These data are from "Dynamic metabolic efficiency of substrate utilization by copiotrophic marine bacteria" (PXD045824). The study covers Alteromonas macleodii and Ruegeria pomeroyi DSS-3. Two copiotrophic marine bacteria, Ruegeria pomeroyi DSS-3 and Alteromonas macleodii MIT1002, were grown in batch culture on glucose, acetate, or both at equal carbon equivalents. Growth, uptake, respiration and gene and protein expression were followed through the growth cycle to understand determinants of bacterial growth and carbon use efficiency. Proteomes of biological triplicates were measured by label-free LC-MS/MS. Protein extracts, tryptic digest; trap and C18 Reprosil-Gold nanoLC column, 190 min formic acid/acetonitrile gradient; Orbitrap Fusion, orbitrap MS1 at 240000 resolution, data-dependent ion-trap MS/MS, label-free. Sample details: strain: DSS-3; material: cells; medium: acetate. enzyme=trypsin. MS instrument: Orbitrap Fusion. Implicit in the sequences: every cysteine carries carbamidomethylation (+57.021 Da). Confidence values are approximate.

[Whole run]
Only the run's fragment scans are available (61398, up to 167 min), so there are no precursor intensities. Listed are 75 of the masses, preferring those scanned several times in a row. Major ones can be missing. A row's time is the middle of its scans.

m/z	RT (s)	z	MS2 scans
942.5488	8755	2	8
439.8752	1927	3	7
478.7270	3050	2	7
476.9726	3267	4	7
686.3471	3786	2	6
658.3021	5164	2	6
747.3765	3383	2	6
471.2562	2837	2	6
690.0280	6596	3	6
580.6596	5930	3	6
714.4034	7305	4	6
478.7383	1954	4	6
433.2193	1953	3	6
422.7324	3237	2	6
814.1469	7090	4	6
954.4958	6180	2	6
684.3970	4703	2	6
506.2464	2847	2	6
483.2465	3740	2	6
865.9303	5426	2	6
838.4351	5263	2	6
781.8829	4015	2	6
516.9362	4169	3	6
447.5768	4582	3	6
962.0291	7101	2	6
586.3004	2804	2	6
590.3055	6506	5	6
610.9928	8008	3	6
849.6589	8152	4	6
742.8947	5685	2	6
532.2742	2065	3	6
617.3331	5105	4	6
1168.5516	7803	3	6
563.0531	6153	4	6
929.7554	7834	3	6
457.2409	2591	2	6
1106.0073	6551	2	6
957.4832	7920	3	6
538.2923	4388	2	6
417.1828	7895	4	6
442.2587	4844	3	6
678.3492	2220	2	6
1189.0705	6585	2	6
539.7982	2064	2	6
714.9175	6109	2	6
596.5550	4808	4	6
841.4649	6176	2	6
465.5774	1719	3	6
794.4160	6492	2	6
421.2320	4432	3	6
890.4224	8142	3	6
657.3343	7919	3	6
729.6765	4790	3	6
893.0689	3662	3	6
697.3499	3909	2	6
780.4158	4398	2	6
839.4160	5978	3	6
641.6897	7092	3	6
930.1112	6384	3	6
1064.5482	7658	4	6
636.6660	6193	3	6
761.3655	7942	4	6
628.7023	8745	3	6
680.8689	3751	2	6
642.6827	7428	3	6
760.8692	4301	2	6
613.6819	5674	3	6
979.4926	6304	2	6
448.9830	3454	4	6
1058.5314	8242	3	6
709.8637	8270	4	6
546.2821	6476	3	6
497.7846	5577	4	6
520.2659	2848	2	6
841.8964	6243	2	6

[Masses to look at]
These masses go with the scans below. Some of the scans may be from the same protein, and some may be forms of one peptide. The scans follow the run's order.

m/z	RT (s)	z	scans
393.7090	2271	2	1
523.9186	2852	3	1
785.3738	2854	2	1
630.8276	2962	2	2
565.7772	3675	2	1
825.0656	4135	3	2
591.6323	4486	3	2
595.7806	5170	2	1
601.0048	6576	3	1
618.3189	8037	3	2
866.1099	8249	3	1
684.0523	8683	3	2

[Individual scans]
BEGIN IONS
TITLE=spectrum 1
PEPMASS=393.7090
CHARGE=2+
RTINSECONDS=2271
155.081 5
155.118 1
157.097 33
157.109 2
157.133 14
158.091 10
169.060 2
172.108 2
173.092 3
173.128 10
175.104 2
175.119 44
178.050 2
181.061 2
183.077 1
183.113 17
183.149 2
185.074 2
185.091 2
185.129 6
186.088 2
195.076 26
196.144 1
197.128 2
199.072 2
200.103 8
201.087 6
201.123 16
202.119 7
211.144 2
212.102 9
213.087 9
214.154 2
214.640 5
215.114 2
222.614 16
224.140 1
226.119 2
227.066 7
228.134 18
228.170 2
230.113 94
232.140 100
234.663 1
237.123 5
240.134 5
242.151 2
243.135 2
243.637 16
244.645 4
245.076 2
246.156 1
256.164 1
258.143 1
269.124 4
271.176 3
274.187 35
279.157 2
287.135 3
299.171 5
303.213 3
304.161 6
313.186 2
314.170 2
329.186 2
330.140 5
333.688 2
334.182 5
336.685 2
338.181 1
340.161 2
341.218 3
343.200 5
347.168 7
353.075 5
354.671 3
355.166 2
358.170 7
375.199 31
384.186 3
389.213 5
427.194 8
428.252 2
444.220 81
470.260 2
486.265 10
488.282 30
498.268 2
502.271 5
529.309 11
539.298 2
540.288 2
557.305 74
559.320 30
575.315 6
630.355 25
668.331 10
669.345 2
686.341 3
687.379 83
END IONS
ID: TQLPDGR
Posterior probability: 0.99
Labelled peaks: 232.140 y2, 230.113 b2, 444.220 y4, 557.305 y5, 175.119 y1, 222.614 y4^2, 668.331 y6-17, 158.091 y1-17, 213.087 b2-17, 212.102 b2-18, 427.194 y4-17, 347.168 y3, 202.119 a2, 343.200 b3, 330.140 y3-17, 334.182 y6-18^2, 214.154 internal-QL-28, 539.298 y5-18, 215.114 y2-17, 279.157 y5^2, 157.109 y1-18, 183.149 internal-LP-28, 211.144 internal-LP, 242.151 internal-QL
Probably mixed in: VGAAIAER (2+, m/z 393.73): 157.097 b2, 228.134 b3, 299.171 b4, 304.161 y2, 375.199 y3, 488.282 y4, 559.320 y5, 630.355 y6, 687.379 y7

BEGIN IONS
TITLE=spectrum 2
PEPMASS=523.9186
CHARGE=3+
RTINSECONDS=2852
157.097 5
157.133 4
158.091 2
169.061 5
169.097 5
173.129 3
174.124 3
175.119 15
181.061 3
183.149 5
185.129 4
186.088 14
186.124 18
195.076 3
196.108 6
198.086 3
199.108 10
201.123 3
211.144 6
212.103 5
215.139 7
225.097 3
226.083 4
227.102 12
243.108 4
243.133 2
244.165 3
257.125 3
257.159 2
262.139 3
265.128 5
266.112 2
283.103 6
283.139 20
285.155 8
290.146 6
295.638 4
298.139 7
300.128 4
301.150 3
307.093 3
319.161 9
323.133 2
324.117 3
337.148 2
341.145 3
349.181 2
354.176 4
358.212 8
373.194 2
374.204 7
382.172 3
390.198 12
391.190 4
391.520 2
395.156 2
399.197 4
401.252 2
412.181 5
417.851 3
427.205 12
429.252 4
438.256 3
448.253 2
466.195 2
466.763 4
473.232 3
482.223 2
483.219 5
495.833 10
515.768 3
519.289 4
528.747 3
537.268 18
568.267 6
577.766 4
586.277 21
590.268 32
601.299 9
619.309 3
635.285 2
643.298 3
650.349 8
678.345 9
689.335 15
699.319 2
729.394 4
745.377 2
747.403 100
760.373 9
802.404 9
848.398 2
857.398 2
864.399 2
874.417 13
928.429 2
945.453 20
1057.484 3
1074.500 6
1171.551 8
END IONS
ID: VGQNPEANAVYHDR
Posterior probability: 0.99
Labelled peaks: 590.268 y4, 586.277 y10^2, 945.453 y8, 175.119 y1, 689.335 y5, 874.417 y7, 427.205 y3, 760.373 y6, 285.155 b3, 1171.551 y10, 298.139 internal-PEA, 1074.500 y9, 290.146 y2, 157.097 b2, 412.181 internal-NPEA, 483.219 internal-PEANA, 300.128 internal-GQN, 577.766 y10-17^2, 399.197 b4, 295.638 y4^2, 341.145 internal-NPE, 473.232 y8^2, 643.298 y11^2, 257.125 internal-ANA, 528.747 y9-18^2, 382.172 b4-17, 158.091 y1-17, 928.429 y8-17, 323.133 internal-NPE-18, 257.159 a3
Probably mixed in: DGKPLFAGDK (2+, m/z 524.28): 262.139 y2, 301.150 b3, 319.161 y3, 390.198 y4, 537.268 y5, 650.349 y6, 729.394 b7, 747.403 y7

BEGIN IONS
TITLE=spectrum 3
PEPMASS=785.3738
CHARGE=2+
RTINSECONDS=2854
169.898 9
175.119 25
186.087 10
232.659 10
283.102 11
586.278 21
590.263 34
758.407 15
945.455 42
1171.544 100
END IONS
Same neutral mass as scan 2, at another charge and at about the same time. Recurring here: scan 2's y1, y4, y8, y10 and y10^2.
ID: VGQNPEANAVYHDR
Posterior probability: 0.90
Labelled peaks: 1171.544 y10, 945.455 y8, 590.263 y4, 175.119 y1, 586.278 y10^2, 186.087 internal-GQ

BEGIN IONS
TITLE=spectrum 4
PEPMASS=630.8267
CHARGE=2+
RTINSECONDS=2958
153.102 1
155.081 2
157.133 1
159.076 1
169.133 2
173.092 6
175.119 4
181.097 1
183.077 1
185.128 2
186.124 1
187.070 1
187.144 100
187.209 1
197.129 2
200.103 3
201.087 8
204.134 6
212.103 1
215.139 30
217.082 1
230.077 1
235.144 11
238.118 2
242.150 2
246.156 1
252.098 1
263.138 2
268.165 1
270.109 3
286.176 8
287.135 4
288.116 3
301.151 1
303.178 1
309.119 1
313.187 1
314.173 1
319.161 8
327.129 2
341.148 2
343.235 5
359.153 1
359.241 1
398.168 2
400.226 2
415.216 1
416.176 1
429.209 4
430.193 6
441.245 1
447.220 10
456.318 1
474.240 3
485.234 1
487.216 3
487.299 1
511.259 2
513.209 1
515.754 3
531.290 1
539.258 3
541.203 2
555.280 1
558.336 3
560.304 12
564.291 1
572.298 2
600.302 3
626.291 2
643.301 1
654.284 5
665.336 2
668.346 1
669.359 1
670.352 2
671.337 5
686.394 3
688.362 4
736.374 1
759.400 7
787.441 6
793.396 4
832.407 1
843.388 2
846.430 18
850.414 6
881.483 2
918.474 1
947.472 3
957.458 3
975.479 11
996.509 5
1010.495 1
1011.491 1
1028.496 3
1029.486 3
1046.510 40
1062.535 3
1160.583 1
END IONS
ID: TIAESAQLQDGK
Posterior probability: 0.99
Labelled peaks: 187.144 a2, 1046.510 y10, 215.139 b2, 846.430 y8, 560.304 y5, 975.479 y9, 447.220 y4, 286.176 b3, 319.161 y3, 759.400 y7, 204.134 y2, 430.193 y4-17, 671.337 y6-17, 688.362 y6, 287.135 internal-SAQ, 429.209 y4-18, 1029.486 y10-17, 957.458 y9-18, 1028.496 y10-18, 200.103 internal-AQ, 197.129 b2-18, 670.352 y6-18, 242.150 internal-QL, 185.128 internal-IA, 415.216 b4, 159.076 internal-SA, 441.245 internal-AQLQ, 268.165 b3-18, 186.124 y2-18, 555.280 b6-18, 485.234 internal-QLQD, 313.187 internal-AQL, 416.176 internal-ESAQ, 301.151 y3-18, 157.133 internal-IA-28, 314.173 internal-IAE, 217.082 internal-ES, 359.153 internal-AESA
Probably mixed in: EASGMTQAQLAR (2+, m/z 631.81): 175.119 y1, 201.087 b2, 246.156 y2, 288.116 b3, 359.241 y3, 487.299 y4, 558.336 y5, 686.394 y6, 787.441 y7, 1062.535 y10

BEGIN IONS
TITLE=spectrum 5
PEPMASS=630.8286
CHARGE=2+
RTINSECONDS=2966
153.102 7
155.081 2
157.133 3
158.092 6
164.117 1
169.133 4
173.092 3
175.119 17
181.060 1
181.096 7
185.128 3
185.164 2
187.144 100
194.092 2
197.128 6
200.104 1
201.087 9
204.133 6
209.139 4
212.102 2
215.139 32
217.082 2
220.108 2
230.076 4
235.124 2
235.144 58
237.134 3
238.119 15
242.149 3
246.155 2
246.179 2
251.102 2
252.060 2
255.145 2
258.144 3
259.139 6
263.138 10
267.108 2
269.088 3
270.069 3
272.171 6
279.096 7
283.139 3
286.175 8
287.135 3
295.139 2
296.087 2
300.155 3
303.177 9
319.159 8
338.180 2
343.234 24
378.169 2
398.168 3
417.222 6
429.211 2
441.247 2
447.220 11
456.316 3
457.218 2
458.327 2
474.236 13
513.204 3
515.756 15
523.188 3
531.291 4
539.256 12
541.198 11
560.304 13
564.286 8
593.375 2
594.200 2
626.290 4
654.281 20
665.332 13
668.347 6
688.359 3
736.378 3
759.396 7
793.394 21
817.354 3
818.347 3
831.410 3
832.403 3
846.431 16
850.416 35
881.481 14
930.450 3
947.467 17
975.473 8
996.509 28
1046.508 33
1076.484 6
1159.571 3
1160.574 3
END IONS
The same precursor as scan 4 and at about the same time. Shared peaks include scan 4's y3, y4, y5, y6, y7, y8, y9 and y10.
ID: TIAESAQLQDGK
Posterior probability: 0.90
Labelled peaks: 187.144 a2, 1046.508 y10, 215.139 b2, 846.431 y8, 560.304 y5, 447.220 y4, 319.159 y3, 975.473 y9, 286.175 b3, 759.396 y7, 204.133 y2, 197.128 b2-18, 287.135 internal-SAQ, 688.359 y6, 429.211 y4-18, 441.247 internal-AQLQ
Probably mixed in: VYDGGSSHLPVK (2+, m/z 629.83): 246.179 y2, 263.138 b2, 343.234 y3, 456.316 y4, 593.375 y5, 881.481 y9, 996.509 y10, 1159.571 y11

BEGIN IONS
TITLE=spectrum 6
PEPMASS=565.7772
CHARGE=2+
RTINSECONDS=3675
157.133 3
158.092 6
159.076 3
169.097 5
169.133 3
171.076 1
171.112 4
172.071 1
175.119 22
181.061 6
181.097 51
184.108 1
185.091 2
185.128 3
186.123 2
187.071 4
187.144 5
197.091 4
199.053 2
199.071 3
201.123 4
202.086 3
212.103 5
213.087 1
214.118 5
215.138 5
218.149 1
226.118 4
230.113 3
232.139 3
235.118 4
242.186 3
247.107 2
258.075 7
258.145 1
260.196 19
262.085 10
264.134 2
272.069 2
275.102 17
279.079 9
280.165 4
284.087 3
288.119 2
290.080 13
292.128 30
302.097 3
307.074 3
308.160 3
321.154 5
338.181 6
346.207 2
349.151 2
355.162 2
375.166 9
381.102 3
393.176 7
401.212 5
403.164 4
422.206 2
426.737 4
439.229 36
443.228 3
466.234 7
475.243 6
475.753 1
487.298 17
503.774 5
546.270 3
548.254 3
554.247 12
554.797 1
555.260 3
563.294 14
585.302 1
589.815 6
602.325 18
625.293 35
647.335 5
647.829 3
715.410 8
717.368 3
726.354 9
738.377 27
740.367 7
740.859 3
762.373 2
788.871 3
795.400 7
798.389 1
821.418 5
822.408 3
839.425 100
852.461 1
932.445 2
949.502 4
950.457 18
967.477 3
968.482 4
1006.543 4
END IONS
ID: YQTLADTYR
Posterior probability: 0.99
Labelled peaks: 839.425 y7, 439.229 y3, 625.293 y5, 292.128 b2, 738.377 y6, 175.119 y1, 950.457 y8-17, 275.102 b2-17, 375.166 b3-18, 393.176 b3, 158.092 y1-17, 338.181 y2, 475.243 y8-18^2, 321.154 y2-17, 821.418 y7-18, 187.144 internal-TL-28, 212.103 internal-QT-18, 215.138 internal-TL, 187.071 internal-AD, 157.133 internal-LA-28, 159.076 internal-AD-28, 967.477 y8, 185.128 internal-LA, 230.113 internal-QT, 264.134 a2, 422.206 y3-17, 288.119 internal-ADT
Probably mixed in: CEIYPQYR (2+, m/z 564.76): 290.080 b2, 403.164 b3, 563.294 y4, 726.354 y5, 968.482 y7

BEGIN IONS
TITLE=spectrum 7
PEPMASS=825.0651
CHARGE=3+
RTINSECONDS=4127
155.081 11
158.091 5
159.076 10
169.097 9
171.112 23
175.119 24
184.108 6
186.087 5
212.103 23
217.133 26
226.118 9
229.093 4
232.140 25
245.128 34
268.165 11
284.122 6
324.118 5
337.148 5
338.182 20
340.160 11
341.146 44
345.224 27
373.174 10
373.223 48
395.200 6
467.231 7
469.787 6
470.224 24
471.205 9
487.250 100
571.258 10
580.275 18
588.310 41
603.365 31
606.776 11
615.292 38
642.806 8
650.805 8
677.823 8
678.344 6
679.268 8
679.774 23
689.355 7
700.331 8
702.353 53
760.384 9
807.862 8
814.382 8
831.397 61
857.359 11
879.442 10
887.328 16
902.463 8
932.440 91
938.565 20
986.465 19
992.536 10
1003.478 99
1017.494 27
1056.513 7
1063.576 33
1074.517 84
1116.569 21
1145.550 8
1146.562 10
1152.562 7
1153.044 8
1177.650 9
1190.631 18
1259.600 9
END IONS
ID: VAPFKPQNMSNNAAATENGGEIGR
Posterior probability: 0.99
Labelled peaks: 1003.478 y10, 932.440 y9, 1074.517 y11, 831.397 y8, 702.353 y7, 373.223 internal-PFK, 588.310 y6, 245.128 internal-PF, 345.224 y3, 217.133 internal-PF-28, 232.140 y2, 175.119 y1, 171.112 b2, 340.160 internal-PQN, 268.165 b3, 1146.562 y12 iso1, 373.174 internal-AATE, 1259.600 y13, 226.118 internal-PQ, 471.205 internal-PQNM, 169.097 internal-AP, 1145.550 y12, 1056.513 y11-18, 186.087 internal-NA, 158.091 y1-17, 229.093 internal-NN

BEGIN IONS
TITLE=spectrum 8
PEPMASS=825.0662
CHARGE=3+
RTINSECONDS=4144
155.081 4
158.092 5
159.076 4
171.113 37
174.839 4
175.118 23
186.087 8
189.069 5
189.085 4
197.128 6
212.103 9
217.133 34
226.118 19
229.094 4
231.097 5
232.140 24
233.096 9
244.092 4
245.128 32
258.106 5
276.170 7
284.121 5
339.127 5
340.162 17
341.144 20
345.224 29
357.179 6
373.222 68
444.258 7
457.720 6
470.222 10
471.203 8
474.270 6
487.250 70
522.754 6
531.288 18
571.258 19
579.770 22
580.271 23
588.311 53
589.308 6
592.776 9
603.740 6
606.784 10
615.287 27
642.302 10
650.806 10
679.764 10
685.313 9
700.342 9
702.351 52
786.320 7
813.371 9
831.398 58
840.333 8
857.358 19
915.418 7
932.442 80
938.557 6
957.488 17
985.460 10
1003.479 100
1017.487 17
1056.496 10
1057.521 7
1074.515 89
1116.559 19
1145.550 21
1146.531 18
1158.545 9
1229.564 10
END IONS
Same precursor as scan 7 and at about the same time. The peaks in common include that scan's y3, y6, y7, y8, y9, y10, y11 and y12.
ID: VAPFKPQNMSNNAAATENGGEIGR
Posterior probability: 0.99
Labelled peaks: 1003.479 y10, 1074.515 y11, 932.442 y9, 373.222 internal-PFK, 831.398 y8, 588.311 y6, 702.351 y7, 171.113 b2, 217.133 internal-PF-28, 245.128 internal-PF, 345.224 y3, 232.140 y2, 175.118 y1, 1145.550 y12, 226.118 internal-PQ, 531.288 y5, 340.162 internal-PQN, 985.460 y10-18, 1056.496 y11-18, 700.342 b13^2, 471.203 internal-PQNM, 186.087 internal-NA, 915.418 y9-17, 276.170 internal-FK, 444.258 internal-APFK, 474.270 y4, 357.179 internal-GGEI, 457.720 y9-18^2, 231.097 internal-TE, 158.092 y1-17, 244.092 internal-EN, 229.094 internal-NN

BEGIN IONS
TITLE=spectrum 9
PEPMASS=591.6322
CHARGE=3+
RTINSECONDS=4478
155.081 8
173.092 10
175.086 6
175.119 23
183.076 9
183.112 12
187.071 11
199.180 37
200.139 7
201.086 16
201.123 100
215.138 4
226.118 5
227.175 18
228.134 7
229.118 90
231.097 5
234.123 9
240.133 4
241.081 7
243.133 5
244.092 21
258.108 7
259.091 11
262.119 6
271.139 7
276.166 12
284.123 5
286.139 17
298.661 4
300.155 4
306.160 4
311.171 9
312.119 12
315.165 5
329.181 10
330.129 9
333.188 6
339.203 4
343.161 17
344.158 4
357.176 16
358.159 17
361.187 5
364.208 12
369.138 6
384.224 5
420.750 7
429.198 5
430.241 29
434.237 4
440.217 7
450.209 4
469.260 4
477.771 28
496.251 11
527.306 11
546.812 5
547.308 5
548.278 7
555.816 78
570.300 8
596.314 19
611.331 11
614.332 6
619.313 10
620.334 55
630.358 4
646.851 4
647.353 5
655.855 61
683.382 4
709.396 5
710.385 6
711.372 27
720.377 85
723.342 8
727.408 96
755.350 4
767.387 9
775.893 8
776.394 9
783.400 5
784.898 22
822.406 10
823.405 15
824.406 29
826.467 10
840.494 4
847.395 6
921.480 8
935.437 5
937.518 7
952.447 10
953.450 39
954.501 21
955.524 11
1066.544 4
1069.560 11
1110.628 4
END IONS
ID: unassigned

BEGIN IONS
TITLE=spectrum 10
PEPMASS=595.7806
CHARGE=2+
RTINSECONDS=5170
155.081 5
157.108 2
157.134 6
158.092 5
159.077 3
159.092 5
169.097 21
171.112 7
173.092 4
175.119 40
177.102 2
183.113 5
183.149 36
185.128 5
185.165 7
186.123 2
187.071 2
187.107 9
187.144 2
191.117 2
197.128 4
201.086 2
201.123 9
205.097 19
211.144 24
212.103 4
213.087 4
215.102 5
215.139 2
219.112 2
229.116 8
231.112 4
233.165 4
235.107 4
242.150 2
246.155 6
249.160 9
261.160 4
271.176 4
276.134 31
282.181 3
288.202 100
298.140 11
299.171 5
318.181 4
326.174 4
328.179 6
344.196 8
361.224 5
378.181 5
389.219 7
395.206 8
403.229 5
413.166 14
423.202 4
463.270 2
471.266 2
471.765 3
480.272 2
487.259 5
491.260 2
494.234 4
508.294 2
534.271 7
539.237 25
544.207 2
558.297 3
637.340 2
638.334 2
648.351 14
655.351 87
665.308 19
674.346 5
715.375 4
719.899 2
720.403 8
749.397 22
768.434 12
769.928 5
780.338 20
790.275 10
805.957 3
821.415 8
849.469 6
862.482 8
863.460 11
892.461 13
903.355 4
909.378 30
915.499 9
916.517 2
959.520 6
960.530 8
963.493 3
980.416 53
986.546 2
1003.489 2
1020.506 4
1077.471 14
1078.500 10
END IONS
ID: LPAEDMMDIR
Posterior probability: 0.99
Labelled peaks: 288.202 y2, 980.416 y8, 175.119 y1, 183.149 a2, 909.378 y7, 539.237 y9^2, 211.144 b2, 169.097 internal-PA, 780.338 y6, 665.308 y5, 1077.471 y9, 413.166 internal-PAED, 298.140 internal-PAE, 201.123 internal-DI-28, 229.116 internal-DI, 534.271 y4, 158.092 y1-17, 403.229 y3, 271.176 y2-17, 903.355 b8, 173.092 internal-AE-28, 282.181 b3, 544.207 internal-PAEDM, 157.108 y1-18, 201.086 internal-AE
Probably mixed in: FGAFLPASGPAR (2+, m/z 595.82): 205.097 b2, 246.155 y2, 276.134 b3, 423.202 b4, 487.259 y5, 558.297 y6, 655.351 y7, 768.434 y8, 915.499 y9, 986.546 y10

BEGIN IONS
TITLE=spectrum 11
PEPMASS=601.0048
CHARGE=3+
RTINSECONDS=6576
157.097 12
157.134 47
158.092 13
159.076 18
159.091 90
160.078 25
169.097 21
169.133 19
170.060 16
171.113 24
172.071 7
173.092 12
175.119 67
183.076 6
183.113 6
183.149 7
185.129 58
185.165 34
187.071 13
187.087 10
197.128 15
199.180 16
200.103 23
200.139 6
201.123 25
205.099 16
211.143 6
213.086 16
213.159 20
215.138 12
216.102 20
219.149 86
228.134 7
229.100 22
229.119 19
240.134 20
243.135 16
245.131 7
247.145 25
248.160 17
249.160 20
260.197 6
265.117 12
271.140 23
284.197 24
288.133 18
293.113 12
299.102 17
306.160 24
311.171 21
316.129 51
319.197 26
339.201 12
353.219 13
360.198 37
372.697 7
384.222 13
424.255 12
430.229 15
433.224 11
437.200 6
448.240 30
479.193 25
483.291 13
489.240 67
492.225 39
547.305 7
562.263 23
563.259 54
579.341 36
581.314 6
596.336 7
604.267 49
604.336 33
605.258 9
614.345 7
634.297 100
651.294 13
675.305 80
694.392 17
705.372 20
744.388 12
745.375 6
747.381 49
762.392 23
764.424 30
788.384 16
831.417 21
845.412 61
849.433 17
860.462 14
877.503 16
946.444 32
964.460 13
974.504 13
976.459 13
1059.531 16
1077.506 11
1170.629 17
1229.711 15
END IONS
ID: unassigned
Seems to contain ions of: VLNGVLETMGLADEGQR (3+, m/z 601.31): 175.119 y1, 213.159 b2, 360.198 y3, 384.222 b4, 483.291 b5, 489.240 y4, 604.267 y5, 675.305 y6, 788.384 y7, 845.412 y8, 1077.506 y10

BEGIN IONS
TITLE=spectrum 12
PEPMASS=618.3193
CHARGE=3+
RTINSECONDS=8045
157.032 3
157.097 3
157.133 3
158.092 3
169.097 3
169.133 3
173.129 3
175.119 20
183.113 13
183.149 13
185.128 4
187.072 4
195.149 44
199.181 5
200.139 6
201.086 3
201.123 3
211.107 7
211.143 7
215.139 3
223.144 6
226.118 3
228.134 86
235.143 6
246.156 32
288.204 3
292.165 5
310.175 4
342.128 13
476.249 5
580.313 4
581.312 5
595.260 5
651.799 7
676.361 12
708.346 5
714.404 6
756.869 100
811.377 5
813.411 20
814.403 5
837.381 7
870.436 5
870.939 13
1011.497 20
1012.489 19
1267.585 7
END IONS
ID: no peptide assigned

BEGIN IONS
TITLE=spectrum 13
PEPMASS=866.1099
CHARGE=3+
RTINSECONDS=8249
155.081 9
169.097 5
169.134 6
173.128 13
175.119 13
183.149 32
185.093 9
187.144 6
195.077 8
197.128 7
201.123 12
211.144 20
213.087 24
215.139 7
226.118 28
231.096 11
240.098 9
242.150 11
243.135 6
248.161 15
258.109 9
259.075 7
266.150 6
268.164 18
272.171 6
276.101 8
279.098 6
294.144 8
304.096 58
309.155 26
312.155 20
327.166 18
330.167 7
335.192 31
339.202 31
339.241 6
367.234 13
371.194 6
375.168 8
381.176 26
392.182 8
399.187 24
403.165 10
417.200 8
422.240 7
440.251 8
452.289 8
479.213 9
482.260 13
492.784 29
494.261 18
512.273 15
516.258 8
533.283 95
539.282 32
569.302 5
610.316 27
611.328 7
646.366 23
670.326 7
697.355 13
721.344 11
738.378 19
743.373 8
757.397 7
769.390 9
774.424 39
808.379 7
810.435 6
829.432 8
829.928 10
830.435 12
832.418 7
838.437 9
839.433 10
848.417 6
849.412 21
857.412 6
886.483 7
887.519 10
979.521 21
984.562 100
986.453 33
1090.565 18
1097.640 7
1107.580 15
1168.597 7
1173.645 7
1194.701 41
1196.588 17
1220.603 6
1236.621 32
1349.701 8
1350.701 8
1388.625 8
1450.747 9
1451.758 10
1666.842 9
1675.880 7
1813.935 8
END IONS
ID: ETVSIYDLPQTIEQLQQAGFSTK
Posterior probability: 0.99
Labelled peaks: 539.282 y5, 1236.621 y11, 335.192 y3, 339.202 internal-LPQ, 610.316 y6, 309.155 internal-PQT-18, 399.187 b4-18, 213.087 b2-18, 979.521 y9, 849.412 y8-17, 312.155 b3-18, 738.378 y7, 327.166 internal-PQT, 1090.565 y19^2, 512.273 b5-18, 1107.580 y10, 248.161 y2, 482.260 y4, 697.355 internal-PQTIEQ, 830.435 y15-17^2 iso1, 231.096 b2, 721.344 y7-17, 829.928 y15-17^2, 1451.758 y13 iso1, 838.437 y15^2, 1450.747 y13, 479.213 internal-SIYD, 392.182 internal-IYD, 1350.701 y12 iso1, 829.432 y15-18^2, 1349.701 y12, 440.251 internal-LPQT, 417.200 b4, 330.167 b3, 808.379 b7, 371.194 internal-IEQ

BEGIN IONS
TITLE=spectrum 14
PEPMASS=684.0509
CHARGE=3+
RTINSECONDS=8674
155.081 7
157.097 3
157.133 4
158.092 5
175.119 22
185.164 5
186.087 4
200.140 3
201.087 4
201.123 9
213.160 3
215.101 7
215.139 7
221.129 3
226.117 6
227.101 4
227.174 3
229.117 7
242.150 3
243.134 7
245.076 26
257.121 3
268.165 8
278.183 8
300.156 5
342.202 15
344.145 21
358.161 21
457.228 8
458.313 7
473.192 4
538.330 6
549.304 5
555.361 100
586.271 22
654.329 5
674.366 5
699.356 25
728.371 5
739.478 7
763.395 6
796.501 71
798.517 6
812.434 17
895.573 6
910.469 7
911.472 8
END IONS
ID: IEDLDILVDEVGAIPGILR
Posterior probability: 0.99
Labelled peaks: 555.361 y5, 796.501 y8, 245.076 internal-ED, 699.356 b6, 586.271 b5, 175.119 y1, 358.161 b3, 344.145 internal-DLD, 812.434 b7, 342.202 internal-LDI, 201.123 internal-DL-28, 278.183 y5^2, 268.165 internal-IPG, 457.228 internal-DLDI, 155.081 internal-PG, 215.101 internal-VD, 458.313 y4, 739.478 y7, 215.139 a2, 229.117 internal-DL, 243.134 b2, 895.573 y9, 538.330 y5-17, 185.164 internal-LV-28, 158.092 y1-17, 227.174 internal-IL, 213.160 internal-LV, 242.150 internal-GAI, 157.097 internal-VG

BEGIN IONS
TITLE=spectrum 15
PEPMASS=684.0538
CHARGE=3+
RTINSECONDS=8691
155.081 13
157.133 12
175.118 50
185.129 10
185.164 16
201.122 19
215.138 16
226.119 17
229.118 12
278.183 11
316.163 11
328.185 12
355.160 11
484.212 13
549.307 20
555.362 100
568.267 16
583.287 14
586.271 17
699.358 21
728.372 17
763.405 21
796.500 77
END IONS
The same precursor as scan 14 and at about the same time. The peaks in common include that scan's b5, b6, y1, y5, y5^2 and y8.
ID: IEDLDILVDEVGAIPGILR
Posterior probability: 0.90
Labelled peaks: 555.362 y5, 796.500 y8, 175.118 y1, 699.358 b6, 201.122 internal-DL-28, 586.271 b5, 215.138 a2, 568.267 b5-18, 155.081 internal-PG, 328.185 internal-LVD, 229.118 internal-DL, 157.133 internal-AI-28, 278.183 y5^2, 185.129 internal-AI

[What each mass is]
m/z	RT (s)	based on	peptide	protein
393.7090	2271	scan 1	TQLPDGR	Oligopeptide ABC transporter, permease protein (Q5LVY6)
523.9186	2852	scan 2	VGQNPEANAVYHDR	Permease, YjgP/YjgQ family (Q5LQN4)
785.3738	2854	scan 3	VGQNPEANAVYHDR	Permease, YjgP/YjgQ family (Q5LQN4)
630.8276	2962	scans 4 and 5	TIAESAQLQDGK	Permease, YjgP/YjgQ family (Q5LQN4)
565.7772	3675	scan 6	YQTLADTYR	Permease, YjgP/YjgQ family (Q5LQN4)
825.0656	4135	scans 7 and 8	VAPFKPQNMSNNAAATENGGEIGR	cobQ
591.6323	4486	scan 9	unlabelled	-
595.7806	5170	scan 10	LPAEDMMDIR	cobQ
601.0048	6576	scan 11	unlabelled	-
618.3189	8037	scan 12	unlabelled	-
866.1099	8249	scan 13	ETVSIYDLPQTIEQLQQAGFSTK	Permease, YjgP/YjgQ family (Q5LQN4)
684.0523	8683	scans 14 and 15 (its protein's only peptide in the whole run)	IEDLDILVDEVGAIPGILR	Transcriptional regulator, AsnC family (Q5LX25) (rests on one peptide)

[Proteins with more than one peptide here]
- Scans 2, 3, 4, 5, 6 and 13: 4 peptides of Permease, YjgP/YjgQ family (SPO2454, Q5LQN4). These scans cover residues 128-136, 193-204, 217-230 and 250-272 of its 365 residues.
- Scans 7, 8 and 10: 2 peptides of Cobyric acid synthase (cobQ, Q5LU17). These scans cover residues 34-57 and 233-242 of its 485 residues.